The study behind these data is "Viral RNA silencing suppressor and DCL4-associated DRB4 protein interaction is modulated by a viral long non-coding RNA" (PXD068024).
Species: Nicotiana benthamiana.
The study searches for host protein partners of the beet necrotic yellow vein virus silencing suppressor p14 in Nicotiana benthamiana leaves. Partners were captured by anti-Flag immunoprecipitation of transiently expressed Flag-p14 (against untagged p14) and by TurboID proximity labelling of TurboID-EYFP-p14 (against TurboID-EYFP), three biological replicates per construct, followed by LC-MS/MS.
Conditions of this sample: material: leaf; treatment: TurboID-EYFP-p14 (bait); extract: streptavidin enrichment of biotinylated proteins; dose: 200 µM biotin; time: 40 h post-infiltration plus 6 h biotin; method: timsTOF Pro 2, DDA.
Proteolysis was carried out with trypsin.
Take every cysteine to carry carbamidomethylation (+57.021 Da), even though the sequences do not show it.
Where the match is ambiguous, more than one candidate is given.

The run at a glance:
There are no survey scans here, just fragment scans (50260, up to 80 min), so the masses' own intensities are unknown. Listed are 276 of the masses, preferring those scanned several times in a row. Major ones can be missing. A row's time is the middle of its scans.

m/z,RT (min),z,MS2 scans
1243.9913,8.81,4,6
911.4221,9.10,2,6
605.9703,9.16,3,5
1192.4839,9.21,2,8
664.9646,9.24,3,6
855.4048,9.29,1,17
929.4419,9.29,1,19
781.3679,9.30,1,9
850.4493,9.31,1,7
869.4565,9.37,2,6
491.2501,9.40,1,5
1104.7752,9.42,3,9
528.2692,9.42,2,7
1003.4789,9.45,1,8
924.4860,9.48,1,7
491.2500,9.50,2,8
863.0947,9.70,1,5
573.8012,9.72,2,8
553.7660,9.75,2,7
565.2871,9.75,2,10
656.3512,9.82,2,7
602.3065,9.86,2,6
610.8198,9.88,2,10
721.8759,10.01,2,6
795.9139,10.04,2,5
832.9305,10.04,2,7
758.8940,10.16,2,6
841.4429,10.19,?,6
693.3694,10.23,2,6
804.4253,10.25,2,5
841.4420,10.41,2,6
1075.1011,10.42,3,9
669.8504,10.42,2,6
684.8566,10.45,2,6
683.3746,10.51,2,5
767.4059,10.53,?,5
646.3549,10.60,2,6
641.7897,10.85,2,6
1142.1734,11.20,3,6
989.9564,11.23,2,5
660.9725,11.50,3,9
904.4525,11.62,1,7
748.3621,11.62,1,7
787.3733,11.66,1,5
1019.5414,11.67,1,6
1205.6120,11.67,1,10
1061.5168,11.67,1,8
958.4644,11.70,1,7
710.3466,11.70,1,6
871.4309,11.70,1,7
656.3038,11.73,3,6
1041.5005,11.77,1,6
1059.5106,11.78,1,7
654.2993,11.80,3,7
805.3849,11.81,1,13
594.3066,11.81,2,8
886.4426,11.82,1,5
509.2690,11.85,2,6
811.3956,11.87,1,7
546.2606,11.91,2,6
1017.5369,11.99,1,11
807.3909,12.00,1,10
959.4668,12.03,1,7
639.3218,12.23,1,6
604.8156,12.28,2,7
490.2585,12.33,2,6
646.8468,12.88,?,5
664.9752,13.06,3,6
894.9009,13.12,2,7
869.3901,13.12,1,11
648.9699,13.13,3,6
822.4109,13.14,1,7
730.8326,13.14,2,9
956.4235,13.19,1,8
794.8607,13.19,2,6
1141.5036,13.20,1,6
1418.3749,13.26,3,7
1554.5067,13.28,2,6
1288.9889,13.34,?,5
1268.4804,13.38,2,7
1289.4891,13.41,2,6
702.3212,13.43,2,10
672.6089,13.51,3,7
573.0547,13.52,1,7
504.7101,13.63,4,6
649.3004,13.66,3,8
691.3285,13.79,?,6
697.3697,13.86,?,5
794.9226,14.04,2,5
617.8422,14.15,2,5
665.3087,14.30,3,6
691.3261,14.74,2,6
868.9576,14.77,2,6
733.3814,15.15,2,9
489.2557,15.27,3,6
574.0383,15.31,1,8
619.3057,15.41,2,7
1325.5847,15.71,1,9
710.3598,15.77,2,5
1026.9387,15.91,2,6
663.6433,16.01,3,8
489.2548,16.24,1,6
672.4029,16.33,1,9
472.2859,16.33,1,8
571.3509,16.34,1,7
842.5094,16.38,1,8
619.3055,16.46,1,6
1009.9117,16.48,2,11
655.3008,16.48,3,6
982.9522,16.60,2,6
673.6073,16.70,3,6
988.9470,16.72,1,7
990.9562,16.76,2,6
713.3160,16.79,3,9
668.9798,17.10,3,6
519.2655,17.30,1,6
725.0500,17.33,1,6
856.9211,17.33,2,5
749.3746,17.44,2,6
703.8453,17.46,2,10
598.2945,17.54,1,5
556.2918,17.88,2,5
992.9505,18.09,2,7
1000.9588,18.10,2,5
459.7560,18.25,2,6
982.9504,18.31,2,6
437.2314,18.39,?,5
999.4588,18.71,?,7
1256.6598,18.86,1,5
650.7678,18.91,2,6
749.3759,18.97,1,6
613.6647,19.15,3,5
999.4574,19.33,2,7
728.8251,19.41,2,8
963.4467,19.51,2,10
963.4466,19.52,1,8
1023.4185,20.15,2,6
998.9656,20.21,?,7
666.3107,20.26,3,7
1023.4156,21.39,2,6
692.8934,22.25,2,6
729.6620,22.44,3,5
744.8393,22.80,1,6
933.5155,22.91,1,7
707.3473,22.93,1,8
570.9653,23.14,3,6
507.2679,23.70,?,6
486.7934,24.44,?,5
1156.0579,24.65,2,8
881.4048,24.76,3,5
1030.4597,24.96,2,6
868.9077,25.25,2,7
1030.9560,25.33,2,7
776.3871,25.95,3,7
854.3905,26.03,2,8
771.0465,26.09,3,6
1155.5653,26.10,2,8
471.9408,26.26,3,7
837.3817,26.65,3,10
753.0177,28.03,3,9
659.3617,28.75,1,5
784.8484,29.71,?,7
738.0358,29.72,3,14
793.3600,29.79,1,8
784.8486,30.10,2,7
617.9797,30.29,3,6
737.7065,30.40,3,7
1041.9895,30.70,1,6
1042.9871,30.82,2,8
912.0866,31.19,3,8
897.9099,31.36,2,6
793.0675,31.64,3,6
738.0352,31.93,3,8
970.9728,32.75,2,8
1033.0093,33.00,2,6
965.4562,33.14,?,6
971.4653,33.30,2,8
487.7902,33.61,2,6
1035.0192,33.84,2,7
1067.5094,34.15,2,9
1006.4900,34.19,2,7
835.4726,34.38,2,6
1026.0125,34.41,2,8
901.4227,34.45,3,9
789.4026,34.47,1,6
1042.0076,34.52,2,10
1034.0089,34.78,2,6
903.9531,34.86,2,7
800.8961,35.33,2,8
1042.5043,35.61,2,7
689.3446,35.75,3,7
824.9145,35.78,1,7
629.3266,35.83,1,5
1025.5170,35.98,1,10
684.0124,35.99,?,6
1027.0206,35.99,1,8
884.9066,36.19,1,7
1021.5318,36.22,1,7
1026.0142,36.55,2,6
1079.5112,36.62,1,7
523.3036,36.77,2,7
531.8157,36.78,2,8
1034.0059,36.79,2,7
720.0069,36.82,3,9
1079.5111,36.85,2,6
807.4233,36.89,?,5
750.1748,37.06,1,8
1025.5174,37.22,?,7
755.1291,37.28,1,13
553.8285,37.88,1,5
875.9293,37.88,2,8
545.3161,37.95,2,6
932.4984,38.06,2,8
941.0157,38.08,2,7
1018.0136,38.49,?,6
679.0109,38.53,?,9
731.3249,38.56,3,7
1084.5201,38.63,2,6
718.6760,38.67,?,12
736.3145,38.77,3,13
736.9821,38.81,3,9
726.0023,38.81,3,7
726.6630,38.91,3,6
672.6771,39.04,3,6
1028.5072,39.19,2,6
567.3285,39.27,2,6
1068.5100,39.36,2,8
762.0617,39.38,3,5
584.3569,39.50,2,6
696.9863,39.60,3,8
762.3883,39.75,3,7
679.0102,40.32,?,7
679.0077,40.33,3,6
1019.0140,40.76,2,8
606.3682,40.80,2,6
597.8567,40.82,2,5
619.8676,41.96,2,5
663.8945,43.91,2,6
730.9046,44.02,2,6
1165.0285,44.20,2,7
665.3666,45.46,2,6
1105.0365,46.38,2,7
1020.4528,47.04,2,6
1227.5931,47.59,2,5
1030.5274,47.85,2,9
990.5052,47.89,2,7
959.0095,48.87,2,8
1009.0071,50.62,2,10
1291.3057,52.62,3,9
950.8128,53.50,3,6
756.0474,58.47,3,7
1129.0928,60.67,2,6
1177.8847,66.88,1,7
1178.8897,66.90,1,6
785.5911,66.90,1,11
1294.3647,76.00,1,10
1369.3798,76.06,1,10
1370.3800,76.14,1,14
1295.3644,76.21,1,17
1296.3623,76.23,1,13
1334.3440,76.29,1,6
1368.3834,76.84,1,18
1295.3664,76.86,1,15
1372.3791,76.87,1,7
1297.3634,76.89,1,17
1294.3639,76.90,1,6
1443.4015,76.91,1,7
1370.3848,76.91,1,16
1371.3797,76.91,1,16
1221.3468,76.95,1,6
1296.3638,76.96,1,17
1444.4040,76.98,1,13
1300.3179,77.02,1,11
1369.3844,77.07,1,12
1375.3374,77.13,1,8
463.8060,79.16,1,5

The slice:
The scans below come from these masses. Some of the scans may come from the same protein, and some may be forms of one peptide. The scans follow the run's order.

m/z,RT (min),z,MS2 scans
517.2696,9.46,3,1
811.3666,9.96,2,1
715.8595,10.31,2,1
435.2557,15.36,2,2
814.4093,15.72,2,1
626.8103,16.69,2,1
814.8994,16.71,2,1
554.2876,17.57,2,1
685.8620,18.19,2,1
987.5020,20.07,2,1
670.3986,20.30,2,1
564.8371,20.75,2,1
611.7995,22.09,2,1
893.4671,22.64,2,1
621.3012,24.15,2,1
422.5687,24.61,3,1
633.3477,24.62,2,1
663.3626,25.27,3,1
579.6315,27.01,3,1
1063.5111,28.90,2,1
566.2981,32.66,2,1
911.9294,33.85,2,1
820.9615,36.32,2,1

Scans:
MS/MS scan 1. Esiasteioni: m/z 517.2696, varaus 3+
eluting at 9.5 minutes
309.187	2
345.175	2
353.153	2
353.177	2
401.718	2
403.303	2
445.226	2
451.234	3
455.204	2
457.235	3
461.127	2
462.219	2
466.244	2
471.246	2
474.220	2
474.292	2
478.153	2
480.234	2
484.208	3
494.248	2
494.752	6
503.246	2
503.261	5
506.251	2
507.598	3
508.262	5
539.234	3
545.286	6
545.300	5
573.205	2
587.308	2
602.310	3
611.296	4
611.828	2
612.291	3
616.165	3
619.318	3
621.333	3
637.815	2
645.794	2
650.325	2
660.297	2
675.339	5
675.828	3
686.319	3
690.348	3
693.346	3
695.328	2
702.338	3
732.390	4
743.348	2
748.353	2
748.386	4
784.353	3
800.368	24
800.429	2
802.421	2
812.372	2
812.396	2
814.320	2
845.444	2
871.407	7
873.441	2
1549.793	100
Best hit: SLKTDEKELETEK
How sure: confident, 99%
Lower-ranked matches: none found
Peak annotations:
ion	m/z
precursor+	1549.79
b5+	545.29
y8-NH3++	494.75
y11++	675.34
y8++	503.26
y6+	748.39
y10++	611.30
y5-NH3+	602.31
y5+	619.32
b12-H2O++	693.35
b8-H2O++	457.24
b12++	702.34
y4+	506.25
int. KTDE	474.22
b7++	401.72
b11++	637.82
y8-H2O++	494.25
b10++	587.31
b8++	466.24
int. KTD	345.18
b7+	802.42

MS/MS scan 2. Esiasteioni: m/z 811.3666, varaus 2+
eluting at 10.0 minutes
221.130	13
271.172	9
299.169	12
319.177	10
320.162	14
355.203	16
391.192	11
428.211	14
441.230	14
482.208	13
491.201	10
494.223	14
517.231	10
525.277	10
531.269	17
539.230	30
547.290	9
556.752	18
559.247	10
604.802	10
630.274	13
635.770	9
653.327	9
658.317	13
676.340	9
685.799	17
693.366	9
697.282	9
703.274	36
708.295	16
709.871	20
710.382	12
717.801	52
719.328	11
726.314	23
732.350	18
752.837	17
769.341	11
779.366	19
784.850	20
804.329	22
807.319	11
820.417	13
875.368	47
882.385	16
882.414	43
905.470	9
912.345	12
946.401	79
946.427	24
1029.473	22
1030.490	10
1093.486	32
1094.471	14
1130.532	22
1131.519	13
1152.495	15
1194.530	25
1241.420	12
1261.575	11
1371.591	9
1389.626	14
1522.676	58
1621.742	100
Best hit: VAQETFAATM[Oxidation]DHER
How sure: confident, 99%
Lower-ranked matches: none found
Peak annotations:
ion	m/z
y8+	946.40
y13+	1522.68
y12-NH3++	717.80
y7+	875.37
y5+	703.27
y9+	1093.49
y4-NH3+	539.23
y10+	1194.53
y12++	726.31
y9-CH4SO+	1029.47
y6+	804.33
precursor-CH4SO++	779.37
y13-H2O++	752.84
int. TFA	320.16
b4+	428.21
b6-H2O+	658.32
b3+	299.17
b6+	676.34
a3+	271.17

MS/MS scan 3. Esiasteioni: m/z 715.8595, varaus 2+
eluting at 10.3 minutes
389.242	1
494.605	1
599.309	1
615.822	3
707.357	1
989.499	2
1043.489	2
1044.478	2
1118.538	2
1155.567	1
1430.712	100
Best hit: AELENERAELEK
How sure: fairly confident, 90%
Lower-ranked matches: none found
Peak annotations:
ion	m/z
precursor+	1430.71
y10++	615.82
precursor-NH3++	707.36
b10+	1155.57
y3+	389.24

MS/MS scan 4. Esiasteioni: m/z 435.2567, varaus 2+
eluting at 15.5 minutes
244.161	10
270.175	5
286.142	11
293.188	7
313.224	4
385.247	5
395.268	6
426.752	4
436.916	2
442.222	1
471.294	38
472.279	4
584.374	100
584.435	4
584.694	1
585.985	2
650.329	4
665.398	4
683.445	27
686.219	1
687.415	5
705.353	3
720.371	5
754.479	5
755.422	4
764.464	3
Best hit: DAVIGAVPK
How sure: confident, 99%
Lower-ranked matches: none found
Peak annotations:
ion	m/z
y6+	584.37
y5+	471.29
y7+	683.45
b3+	286.14
y2+	244.16
y8+	754.48
precursor-NH3++	426.75

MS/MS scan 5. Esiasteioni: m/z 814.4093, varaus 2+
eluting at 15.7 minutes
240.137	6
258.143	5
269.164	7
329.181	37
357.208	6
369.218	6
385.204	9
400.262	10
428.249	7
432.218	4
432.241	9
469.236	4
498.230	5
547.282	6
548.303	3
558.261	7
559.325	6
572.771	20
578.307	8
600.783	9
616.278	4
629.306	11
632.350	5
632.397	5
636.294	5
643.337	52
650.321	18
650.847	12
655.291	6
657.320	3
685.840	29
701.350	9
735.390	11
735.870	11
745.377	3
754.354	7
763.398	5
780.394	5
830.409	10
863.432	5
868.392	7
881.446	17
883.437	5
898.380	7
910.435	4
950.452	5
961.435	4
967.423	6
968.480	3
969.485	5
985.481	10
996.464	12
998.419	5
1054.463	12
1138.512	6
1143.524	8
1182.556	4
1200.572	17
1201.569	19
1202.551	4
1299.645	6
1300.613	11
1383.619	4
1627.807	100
Best hit: GTVAVGFDTHPNGEVK
How sure: confident, 99%
Lower-ranked matches: none found
Peak annotations:
ion	m/z
precursor+	1627.81
y6+	643.34
b4+	329.18
y13++	685.84
y11+ 13C	1201.57
y12++	650.32
y8+	881.45
y11+	1200.57
y9+	996.46
b10+	985.48
b9-H2O+	830.41
y4+	432.24
y11++	600.78
y10+	1143.52
b5+	428.25
b3-H2O+	240.14
y3-H2O+	357.21
y12+	1299.65
y7+	780.39
b3+	258.14
b7+	632.35
y8-H2O+	863.43
y8-H2O++	432.22
y11-H2O+	1182.56

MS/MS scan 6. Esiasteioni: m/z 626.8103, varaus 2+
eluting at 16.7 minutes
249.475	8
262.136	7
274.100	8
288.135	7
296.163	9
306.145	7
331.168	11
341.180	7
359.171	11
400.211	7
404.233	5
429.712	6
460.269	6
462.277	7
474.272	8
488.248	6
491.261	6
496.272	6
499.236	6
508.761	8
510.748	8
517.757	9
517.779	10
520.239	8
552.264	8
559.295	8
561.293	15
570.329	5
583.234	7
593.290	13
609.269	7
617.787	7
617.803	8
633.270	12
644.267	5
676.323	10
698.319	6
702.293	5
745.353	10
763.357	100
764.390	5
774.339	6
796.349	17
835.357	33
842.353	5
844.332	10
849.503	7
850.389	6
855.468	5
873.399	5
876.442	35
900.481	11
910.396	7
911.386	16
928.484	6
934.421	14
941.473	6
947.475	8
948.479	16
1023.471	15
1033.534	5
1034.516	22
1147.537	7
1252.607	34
Best hit: FASAISDSGEIR
How sure: confident, 99%
Lower-ranked matches: none found
Peak annotations:
ion	m/z
y7+	763.36
y8+	876.44
precursor+	1252.61
y10+	1034.52
y5+	561.29
b4-H2O+	359.17
y7-H2O+	745.35
y6+	676.32
y10++	517.76
precursor-H2O++	617.80
b6-H2O+	559.30
y4+	474.27
y9+	947.48
y10-H2O++	508.76
b3-H2O+	288.14
b3+	306.15
y8-H2O++	429.71

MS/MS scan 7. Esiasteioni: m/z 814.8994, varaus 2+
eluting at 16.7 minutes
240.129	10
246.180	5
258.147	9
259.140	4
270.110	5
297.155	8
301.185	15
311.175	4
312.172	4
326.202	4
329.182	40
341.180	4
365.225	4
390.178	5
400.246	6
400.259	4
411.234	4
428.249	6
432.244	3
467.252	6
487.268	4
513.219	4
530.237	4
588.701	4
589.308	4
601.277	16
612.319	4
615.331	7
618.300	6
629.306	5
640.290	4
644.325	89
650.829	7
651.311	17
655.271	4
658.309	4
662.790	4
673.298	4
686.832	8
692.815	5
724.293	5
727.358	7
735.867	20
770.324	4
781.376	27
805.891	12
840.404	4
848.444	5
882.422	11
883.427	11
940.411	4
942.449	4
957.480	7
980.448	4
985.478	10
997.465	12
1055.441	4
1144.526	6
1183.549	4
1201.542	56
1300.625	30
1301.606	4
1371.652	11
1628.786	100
Against scan 5, the neutral mass is about 0.98 Da heavier. Shared peaks include scan 5's b3+, b4+, b5+, b10+ and y4+. Shifted by that mass: that scan's y6+ to 644.33, y7+ to 781.38, y8+ to 882.42, y9+ to 997.47, y10+ to 1144.53.
Best hit: GTVAVGFDTHPN[Deamidated]GEVK
How sure: fairly confident, 95%
Lower-ranked matches: none found
Peak annotations:
ion	m/z
precursor+	1628.79
y6+	644.33
y11+	1201.54
b4+	329.18
y12+	1300.63
y7+	781.38
y14++	735.87
y11++	601.28
a4+	301.19
precursor-H2O++	805.89
y9+	997.47
y8+ 13C	883.43
y13+	1371.65
y8+	882.42
b10+	985.48
b3+	258.15
y14-NH3++	727.36
a10+	957.48
b6-H2O+	467.25
b5+	428.25
y10+	1144.53
int. PN[Deamidated]G	270.11
y2+	246.18
y11-H2O+	1183.55
y5-NH3+	530.24
b4-H2O+	311.18
y9-NH3+	980.45
y4+	432.24

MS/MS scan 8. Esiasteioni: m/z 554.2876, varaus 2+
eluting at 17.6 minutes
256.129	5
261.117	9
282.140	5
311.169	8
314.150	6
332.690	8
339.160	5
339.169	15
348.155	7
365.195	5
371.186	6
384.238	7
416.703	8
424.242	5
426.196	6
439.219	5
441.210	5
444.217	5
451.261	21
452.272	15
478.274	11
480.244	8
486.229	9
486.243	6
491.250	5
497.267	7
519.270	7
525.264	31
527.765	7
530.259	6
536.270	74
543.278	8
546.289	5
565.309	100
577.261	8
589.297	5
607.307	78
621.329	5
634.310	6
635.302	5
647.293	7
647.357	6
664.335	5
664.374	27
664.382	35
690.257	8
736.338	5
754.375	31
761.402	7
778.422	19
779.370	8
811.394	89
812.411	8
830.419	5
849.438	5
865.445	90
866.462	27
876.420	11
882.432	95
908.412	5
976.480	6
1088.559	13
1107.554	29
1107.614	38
Best hit: ELSNVNYLR
How sure: fairly confident, 90%
Lower-ranked matches: none found
Peak annotations:
ion	m/z
y4+	565.31
y7+	865.45
b5-H2O+	525.26
y5+	664.37
y3+	451.26
y6+	778.42
b5+	543.28
y5++	332.69
y6-NH3+	761.40
b4-H2O+	426.20
y5-NH3+	647.36
b4+	444.22

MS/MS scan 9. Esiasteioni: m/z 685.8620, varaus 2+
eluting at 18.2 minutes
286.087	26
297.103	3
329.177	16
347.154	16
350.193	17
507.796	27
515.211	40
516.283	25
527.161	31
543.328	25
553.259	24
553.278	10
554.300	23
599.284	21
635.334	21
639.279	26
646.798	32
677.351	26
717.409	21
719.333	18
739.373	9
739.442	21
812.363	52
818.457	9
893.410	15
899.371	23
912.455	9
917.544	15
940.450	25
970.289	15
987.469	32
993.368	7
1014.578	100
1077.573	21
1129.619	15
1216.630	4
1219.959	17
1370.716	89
Best hit: GPSDPVTTQVLEK
How sure: confident, 99%
Lower-ranked matches: none found
Peak annotations:
ion	m/z
y9+	1014.58
precursor+	1370.72
y9++	507.80
precursor-NH3++	677.35
b6+	553.26
b11-H2O+	1077.57
y6+	717.41
y8+	917.54
y10+	1129.62
y7+	818.46
y11+	1216.63

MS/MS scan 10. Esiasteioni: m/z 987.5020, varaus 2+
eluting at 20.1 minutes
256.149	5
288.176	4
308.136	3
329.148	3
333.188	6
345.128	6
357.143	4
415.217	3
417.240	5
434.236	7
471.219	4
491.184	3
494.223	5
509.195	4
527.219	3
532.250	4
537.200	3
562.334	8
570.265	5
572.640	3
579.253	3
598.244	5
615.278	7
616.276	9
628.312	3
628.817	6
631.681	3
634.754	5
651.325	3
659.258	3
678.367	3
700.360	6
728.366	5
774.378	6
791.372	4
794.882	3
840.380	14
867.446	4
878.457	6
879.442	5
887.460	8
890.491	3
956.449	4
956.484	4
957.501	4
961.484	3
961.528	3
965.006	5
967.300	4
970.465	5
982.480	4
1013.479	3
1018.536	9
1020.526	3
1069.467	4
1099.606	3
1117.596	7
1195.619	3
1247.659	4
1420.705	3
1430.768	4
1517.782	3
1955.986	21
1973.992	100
Best hit: EAQNTALEVGAVNDKTWK
How sure: confident, 99%
Lower-ranked matches: none found
Peak annotations:
ion	m/z
precursor+	1973.99
b8-NH3+	840.38
y9+	1018.54
y16++	887.46
y4+	562.33
b6+	615.28
y3+	434.24
y10+	1117.60
y2+	333.19
y6-NH3+	774.38
y16-H2O++	878.46
a7+	700.36
b7+	728.37
b6-NH3+	598.24
y13+	1430.77
b9+	956.48
y8+	961.53
y10-H2O+	1099.61
b3+	329.15
int. TALE	415.22
b5-NH3+	527.22
b10+	1013.48

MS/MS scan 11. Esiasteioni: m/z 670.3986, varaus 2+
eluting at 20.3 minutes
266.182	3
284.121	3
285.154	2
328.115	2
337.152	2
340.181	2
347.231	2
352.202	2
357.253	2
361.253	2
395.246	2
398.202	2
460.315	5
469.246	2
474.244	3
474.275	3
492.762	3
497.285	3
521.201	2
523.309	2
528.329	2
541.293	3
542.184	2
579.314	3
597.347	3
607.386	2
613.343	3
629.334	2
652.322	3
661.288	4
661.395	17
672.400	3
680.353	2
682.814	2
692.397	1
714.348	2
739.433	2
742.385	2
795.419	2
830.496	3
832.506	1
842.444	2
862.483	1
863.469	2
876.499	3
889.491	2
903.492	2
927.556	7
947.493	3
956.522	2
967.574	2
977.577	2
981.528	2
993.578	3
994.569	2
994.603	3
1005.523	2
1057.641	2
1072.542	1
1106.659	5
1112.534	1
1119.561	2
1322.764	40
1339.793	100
Best hit: QGVKPGELAIISK
How sure: confident, 99%
Lower-ranked matches: none found
Peak annotations:
ion	m/z
precursor+	1339.79
precursor-H2O++	661.40
y9+	927.56
b11+	1106.66
y4+	460.32
b10++	497.29
b12++	597.35
y8+	830.50
b10+	993.58
y3+	347.23
b9-NH3+	863.47
y10++	528.33
b4-H2O+	395.25
b3+	285.15
b9-H2O+	862.48

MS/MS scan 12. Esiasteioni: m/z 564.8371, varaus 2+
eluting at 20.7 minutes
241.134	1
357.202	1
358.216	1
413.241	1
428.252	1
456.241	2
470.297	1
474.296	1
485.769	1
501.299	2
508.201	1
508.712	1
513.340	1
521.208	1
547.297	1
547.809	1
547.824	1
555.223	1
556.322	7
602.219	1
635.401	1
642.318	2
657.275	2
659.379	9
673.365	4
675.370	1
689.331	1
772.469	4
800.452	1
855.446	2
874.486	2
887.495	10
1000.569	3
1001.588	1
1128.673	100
Best hit: KIDIANSVLR
How sure: confident, 99%
Lower-ranked matches: none found
Peak annotations:
ion	m/z
precursor+	1128.67
y8+	887.50
y6+	659.38
precursor-NH3++	556.32
y7+	772.47
y9+	1000.57
b4+	470.30
int. IDIA	413.24
y4+	474.30

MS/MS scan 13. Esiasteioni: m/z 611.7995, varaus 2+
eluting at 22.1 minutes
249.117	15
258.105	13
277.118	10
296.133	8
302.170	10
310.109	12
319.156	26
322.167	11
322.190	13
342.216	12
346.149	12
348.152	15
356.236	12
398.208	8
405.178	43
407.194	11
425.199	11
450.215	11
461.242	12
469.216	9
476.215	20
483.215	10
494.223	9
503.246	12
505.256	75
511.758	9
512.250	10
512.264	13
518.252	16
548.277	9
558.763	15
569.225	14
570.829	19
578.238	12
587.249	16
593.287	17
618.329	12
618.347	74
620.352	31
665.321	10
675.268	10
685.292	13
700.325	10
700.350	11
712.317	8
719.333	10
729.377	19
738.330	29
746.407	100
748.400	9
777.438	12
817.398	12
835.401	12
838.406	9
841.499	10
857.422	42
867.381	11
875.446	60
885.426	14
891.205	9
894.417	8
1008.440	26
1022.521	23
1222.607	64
Best hit: EAFEQLVSDGK
How sure: confident, 99%
Lower-ranked matches: none found
Peak annotations:
ion	m/z
y7+	746.41
y5+	505.26
y6+	618.35
y8+	875.45
y8-H2O+	857.42
y3+	319.16
y9+	1022.52
y7-NH3+	729.38
b5-H2O+	587.25
b3+	348.15
int. EQ	258.11
y9-NH3++	503.25
b7+	817.40
int. FE	277.12
b6-H2O+	700.33
y9++	511.76

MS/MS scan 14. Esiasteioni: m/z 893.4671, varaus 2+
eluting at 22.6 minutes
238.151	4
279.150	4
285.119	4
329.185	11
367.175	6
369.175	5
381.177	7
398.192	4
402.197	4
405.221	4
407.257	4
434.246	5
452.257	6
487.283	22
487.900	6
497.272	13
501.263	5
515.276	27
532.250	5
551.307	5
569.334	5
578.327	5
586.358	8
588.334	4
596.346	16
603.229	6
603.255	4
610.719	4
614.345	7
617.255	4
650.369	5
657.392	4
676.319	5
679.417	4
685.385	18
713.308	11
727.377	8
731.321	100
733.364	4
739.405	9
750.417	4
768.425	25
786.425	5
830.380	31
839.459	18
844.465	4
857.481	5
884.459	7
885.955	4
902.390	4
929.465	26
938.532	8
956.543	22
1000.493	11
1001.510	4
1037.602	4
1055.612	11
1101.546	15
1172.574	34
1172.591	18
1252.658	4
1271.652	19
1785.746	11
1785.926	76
Best hit: LGGTSVVATAVVPDDEQK
How sure: fairly confident, 90%
Lower-ranked matches: none found
Peak annotations:
ion	m/z
y6+	731.32
precursor+	1785.93
y11+	1172.57
y7+	830.38
b6+	515.28
y8+	929.47
b9-H2O+	768.43
b11+	956.54
y12+	1271.65
b8+	685.39
b10-H2O+	839.46
b7-H2O+	596.35
y10+	1101.55
b6-H2O+	497.27
y9+	1000.49
b12+	1055.61
b4+	329.19
y6-H2O+	713.31
a7+	586.36
b11-H2O+	938.53
precursor-H2O++	884.46
b7+	614.35
b10+	857.48
b9+	786.43
a8+	657.39
b12-H2O+	1037.60

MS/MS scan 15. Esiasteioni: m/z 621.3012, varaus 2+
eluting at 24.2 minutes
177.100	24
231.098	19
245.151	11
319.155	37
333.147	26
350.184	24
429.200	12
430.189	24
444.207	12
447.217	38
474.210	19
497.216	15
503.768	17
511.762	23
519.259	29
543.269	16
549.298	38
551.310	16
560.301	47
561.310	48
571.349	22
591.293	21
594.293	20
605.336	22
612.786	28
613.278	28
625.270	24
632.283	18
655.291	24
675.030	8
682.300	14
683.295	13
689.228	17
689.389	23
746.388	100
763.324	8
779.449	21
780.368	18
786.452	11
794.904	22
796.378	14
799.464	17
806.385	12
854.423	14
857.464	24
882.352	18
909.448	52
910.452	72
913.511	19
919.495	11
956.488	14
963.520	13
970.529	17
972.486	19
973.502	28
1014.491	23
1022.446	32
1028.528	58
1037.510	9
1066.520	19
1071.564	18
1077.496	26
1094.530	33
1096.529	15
Best hit: FGQYWIQDGK
How sure: confident, 99%
Lower-ranked matches: none found
Peak annotations:
ion	m/z
y6+	746.39
y7+	909.45
y5+	560.30
y4+	447.22
y3+	319.16
y9+	1094.53
y8++	519.26
precursor-NH3++	612.79
b9-H2O+	1077.50
a2+	177.10
y4-NH3+	430.19
int. QYWI	591.29
y5-NH3+	543.27
b5+	682.30
y8+	1037.51

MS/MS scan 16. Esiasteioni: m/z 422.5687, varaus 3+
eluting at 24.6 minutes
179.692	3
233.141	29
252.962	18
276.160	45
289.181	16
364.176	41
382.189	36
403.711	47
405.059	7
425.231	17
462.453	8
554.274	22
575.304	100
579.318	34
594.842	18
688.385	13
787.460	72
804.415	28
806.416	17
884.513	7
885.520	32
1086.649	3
Best hit: MIHPVIDELAK
How sure: confident, 99%
Lower-ranked matches: none found
Peak annotations:
ion	m/z
y5+	575.30
y7+	787.46
b7++	403.71
b3-H2O+	364.18
b3+	382.19
b7+	806.42
y6+	688.39
y8+	884.51

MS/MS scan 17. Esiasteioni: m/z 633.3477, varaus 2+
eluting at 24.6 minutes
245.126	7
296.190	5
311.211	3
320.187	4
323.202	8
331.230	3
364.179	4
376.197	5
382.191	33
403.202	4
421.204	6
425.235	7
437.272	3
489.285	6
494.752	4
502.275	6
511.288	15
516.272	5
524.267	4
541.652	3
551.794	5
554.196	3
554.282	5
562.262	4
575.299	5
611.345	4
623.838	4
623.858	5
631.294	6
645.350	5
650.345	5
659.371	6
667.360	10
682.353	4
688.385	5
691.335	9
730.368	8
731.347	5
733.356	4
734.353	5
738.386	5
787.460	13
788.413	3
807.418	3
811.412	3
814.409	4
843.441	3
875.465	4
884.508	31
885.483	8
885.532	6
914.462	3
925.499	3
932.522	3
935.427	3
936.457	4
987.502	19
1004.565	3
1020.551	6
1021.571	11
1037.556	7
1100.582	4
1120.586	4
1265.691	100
Same neutral mass as scan 16, in a different charge state and at about the same time. Recurring here: scan 16's b3+, y5+, y6+, y7+ and y8+.
Best hit: MIHPVIDELAK
How sure: confident, 99%
Lower-ranked matches: none found
Peak annotations:
ion	m/z
precursor+	1265.69
b3+	382.19
y8+	884.51
y9++	511.29
y7+	787.46
y9+	1021.57
y9-H2O++	502.28
y5+	575.30
y6+	688.39
int. PVIDE	554.28
b3-H2O+	364.18
b7-H2O+	788.41
y3+	331.23

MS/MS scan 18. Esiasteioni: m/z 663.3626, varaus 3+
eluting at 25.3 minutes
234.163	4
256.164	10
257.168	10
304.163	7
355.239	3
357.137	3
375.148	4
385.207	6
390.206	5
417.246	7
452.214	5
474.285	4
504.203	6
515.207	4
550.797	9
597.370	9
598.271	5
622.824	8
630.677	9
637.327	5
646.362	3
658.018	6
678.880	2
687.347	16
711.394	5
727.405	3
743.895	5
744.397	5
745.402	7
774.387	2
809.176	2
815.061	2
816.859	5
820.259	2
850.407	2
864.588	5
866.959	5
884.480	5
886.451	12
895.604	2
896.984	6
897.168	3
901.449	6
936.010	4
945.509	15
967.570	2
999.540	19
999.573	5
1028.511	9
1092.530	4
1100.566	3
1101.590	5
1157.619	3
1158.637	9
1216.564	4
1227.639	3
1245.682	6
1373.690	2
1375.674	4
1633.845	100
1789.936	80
Best hit: VVGVFLESGTPEENKAIAK
How sure: confident, 99%
Lower-ranked matches: none found
Peak annotations:
ion	m/z
y15+	1633.85
y17+	1789.94
y9+	999.54
y13++	687.35
y17-H2O++	886.45
b3+	256.16
b6-H2O+	597.37
y10++	550.80
y12++	622.82
int. GVFL	417.25
int. GVF	304.16
y14++	743.90
y14++ 13C	744.40
y8-H2O+	884.48
y16++	866.96
int. ESGT	375.15
y18-H2O++	936.01
y11+	1157.62
b4+	355.24
y12-NH3+	1227.64
y13+	1373.69

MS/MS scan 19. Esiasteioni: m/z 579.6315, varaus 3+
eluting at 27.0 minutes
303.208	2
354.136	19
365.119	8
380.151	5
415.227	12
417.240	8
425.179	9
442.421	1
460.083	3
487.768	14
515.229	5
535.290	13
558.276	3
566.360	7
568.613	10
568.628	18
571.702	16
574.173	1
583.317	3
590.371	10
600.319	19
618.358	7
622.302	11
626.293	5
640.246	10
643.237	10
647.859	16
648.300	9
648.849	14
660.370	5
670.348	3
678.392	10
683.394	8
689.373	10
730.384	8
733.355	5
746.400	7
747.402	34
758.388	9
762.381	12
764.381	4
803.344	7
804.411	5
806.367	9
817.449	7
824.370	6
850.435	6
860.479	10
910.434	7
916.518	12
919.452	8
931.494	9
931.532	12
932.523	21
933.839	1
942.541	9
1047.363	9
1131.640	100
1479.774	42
Best hit: EQNAYSIALSEVEKR
How sure: confident, 99%
Lower-ranked matches: none found
Peak annotations:
ion	m/z
y10+	1131.64
y13+	1479.77
y6+	747.40
b3-H2O+	354.14
y11++	647.86
y3-NH3+	415.23
y8+	931.53
y7+	860.48
b4-H2O+	425.18
b7+	806.37
y6-NH3+	730.38
y14++	804.41
y5+	660.37
y2+	303.21

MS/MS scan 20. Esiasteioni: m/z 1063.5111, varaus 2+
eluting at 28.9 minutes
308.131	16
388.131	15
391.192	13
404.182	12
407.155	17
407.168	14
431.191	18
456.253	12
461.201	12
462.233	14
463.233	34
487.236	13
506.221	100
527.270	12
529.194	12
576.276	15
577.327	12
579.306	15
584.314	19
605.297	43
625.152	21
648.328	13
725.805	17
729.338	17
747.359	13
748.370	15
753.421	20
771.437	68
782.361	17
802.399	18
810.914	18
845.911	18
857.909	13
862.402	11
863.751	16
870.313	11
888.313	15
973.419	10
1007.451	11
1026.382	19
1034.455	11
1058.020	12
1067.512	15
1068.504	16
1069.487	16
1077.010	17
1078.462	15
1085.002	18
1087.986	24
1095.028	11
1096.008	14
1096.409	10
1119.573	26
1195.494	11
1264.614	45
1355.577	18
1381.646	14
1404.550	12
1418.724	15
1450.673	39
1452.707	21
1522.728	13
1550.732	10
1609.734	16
Best hit: DGYAVVAADGPGEYSVIAESR
How sure: fairly confident, 90%
Lower-ranked matches: none found
Peak annotations:
ion	m/z
b5+	506.22
y12+	1264.61
b6+	605.30
y14+	1450.67
y16-NH3++	802.40
b4+	407.16
y4+	462.23
y3+	391.19
b8+	747.36
b9+	862.40

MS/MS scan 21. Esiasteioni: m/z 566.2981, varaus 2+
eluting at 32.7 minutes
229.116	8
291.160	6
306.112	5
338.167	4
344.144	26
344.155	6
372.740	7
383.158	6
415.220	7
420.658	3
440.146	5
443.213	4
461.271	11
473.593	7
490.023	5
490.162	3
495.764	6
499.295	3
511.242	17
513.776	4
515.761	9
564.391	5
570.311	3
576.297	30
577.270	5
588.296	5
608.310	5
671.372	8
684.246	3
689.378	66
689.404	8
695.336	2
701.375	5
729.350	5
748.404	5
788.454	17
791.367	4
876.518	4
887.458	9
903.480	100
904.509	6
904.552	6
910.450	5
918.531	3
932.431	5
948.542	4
Best hit: DIDVLDGLSGK
How sure: confident, 99%
Lower-ranked matches: none found
Peak annotations:
ion	m/z
y9+	903.48
y7+	689.38
y6+	576.30
b3+	344.14
y8+	788.45
y5+	461.27
y7-H2O+	671.37
b2+	229.12
a4+	415.22
b9-H2O+	910.45
b4+	443.21

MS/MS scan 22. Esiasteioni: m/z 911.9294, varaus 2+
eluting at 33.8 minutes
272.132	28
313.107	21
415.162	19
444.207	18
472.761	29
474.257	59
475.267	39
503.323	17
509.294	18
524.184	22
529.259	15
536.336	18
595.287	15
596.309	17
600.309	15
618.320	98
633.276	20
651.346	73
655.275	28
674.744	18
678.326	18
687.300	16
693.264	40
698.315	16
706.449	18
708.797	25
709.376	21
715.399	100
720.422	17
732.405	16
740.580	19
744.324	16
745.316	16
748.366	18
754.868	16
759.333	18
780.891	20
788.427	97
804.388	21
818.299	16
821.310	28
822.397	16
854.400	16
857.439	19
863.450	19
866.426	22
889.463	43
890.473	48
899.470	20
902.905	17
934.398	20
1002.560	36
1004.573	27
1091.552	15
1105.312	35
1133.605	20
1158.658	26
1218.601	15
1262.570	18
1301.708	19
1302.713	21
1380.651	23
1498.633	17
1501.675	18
Best hit: AGYDDPAMITGIGSIEGR
How sure: fairly confident, 90%
Lower-ranked matches: none found
Peak annotations:
ion	m/z
y6+	618.32
y8+	788.43
y13++	651.35
y9+ 13C	890.47
y9+	889.46
y10+	1002.56
b8+	821.31
y13+ 13C	1302.71
b9+	934.40
y11+	1133.61
y13+	1301.71
int. DPAM	415.16
b13+	1262.57
y6-H2O+	600.31

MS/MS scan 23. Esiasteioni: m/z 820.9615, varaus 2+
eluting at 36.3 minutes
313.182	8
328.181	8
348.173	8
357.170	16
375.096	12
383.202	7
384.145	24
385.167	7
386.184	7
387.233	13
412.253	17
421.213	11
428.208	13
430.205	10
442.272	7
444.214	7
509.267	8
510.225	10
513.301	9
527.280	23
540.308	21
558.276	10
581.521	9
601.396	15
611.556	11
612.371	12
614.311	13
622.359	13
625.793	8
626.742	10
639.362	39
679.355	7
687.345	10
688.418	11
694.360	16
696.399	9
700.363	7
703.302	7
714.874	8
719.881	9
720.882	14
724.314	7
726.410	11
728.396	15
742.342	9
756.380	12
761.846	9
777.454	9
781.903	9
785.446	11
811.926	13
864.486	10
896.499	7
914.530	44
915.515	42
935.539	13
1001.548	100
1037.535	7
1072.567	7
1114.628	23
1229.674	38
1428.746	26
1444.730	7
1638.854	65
Best hit: VIAQDLSPESLLVEK
How sure: leaning, 75%
Lower-ranked matches: none of these [doubtful, 25%]
Peak annotations:
ion	m/z
y9+	1001.55
y8+	914.53
y11+	1229.67
y13+	1428.75
b5+	527.28
y10+	1114.63
b4+	412.25
y5+	601.40
int. IAQD	428.21
b6-H2O+	622.36
y6+	688.42
b5-H2O+	509.27
y13++	714.87
y12++	679.36
y8-H2O+	896.50

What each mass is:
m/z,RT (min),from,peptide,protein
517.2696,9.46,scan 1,SLKTDEKELETEK,Nuclear matrix constituent protein 1-like protein isoform X1 (A0A1U7X2D8)
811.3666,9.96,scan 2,VAQETFAATM[Oxidation]DHER,Nuclear matrix constituent protein 1-like protein isoform X1 (A0A1U7X2D8)
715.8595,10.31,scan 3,AELENERAELEK,Nuclear matrix constituent protein 1-like protein isoform X1 (A0A1U7X2D8)
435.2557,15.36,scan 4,DAVIGAVPK,Thioredoxin (A0A1U7XIN0)
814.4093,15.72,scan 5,GTVAVGFDTHPNGEVK,monodehydroascorbate reductase (NADH) (A0A1S3YUT4)
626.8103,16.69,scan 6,FASAISDSGEIR,D-3-phosphoglycerate dehydrogenase (A0A1U7UZI5)
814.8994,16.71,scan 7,GTVAVGFDTHPN[Deamidated]GEVK,monodehydroascorbate reductase (NADH) (A0A1S3YUT4)
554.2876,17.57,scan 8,ELSNVNYLR,Nuclear matrix constituent protein 1-like protein isoform X1 (A0A1U7X2D8)
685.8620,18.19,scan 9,GPSDPVTTQVLEK,acetyl-CoA carboxytransferase (A0A1U7VMB4)
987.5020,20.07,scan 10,EAQNTALEVGAVNDKTWK,Thioredoxin (A0A1U7XIN0)
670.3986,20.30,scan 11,QGVKPGELAIISK,monodehydroascorbate reductase (NADH) (A0A1S3YUT4)
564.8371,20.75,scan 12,KIDIANSVLR,Nuclear matrix constituent protein 1-like protein isoform X1 (A0A1U7X2D8)
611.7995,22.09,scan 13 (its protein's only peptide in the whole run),EAFEQLVSDGK,ATP citrate synthase (A0A1U7XHS1) (rests on one peptide)
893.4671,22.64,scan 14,LGGTSVVATAVVPDDEQK,Molybdopterin biosynthesis protein CNX1 (A0A1U7VCJ1)
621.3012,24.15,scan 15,FGQYWIQDGK,monodehydroascorbate reductase (NADH) (A0A1S3YUT4)
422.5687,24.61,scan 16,MIHPVIDELAK,Thioredoxin (A0A1U7XIN0)
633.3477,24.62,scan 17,MIHPVIDELAK,Thioredoxin (A0A1U7XIN0)
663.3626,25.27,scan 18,VVGVFLESGTPEENKAIAK,monodehydroascorbate reductase (NADH) (A0A1S3YUT4)
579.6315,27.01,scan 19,EQNAYSIALSEVEKR,a variant or close relative of Nuclear matrix constituent protein 1-like protein isoform X1 (A0A1U7X2D8)
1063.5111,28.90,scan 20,DGYAVVAADGPGEYSVIAESR,Molybdopterin biosynthesis protein CNX1 (A0A1U7VCJ1)
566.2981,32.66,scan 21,DIDVLDGLSGK,a variant or close relative of Nuclear matrix constituent protein 1-like protein isoform X1 (A0A1U7X2D8)
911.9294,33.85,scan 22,AGYDDPAMITGIGSIEGR,acetyl-CoA carboxytransferase (A0A1U7VMB4)
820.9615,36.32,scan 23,VIAQDLSPESLLVEK (uncertain),-

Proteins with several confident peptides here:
- Scans 1, 2, 3, 8, 12, 19 and 21: 7 peptides of Nuclear matrix constituent protein 1-like protein isoform X1 (LOC104233303, A0A1U7X2D8, Nicotiana sylvestris) or of its close relatives.
- Scans 4, 10, 16 and 17: 3 peptides of Thioredoxin (LOC104237099, A0A1U7XIN0, Nicotiana sylvestris). These scans cover residues 71-88, 112-122 and 163-171 of its 182 residues.
- Scans 5, 7, 11, 15 and 18: 4 peptides of monodehydroascorbate reductase (NADH) (LOC107779915, A0A1S3YUT4, Nicotiana tabacum). These scans cover residues 27-39, 225-240 and 381-409 of its 434 residues.
- Scans 9 and 22: 2 peptides of acetyl-CoA carboxytransferase (LOC104214953, A0A1U7VMB4, Nicotiana sylvestris). These scans cover residues 189-206 and 456-468 of its 725 residues.
- Scans 14 and 20: 2 peptides of Molybdopterin biosynthesis protein CNX1 (LOC104217267, A0A1U7VCJ1, Nicotiana sylvestris). These scans cover residues 64-84 and 503-520 of its 667 residues.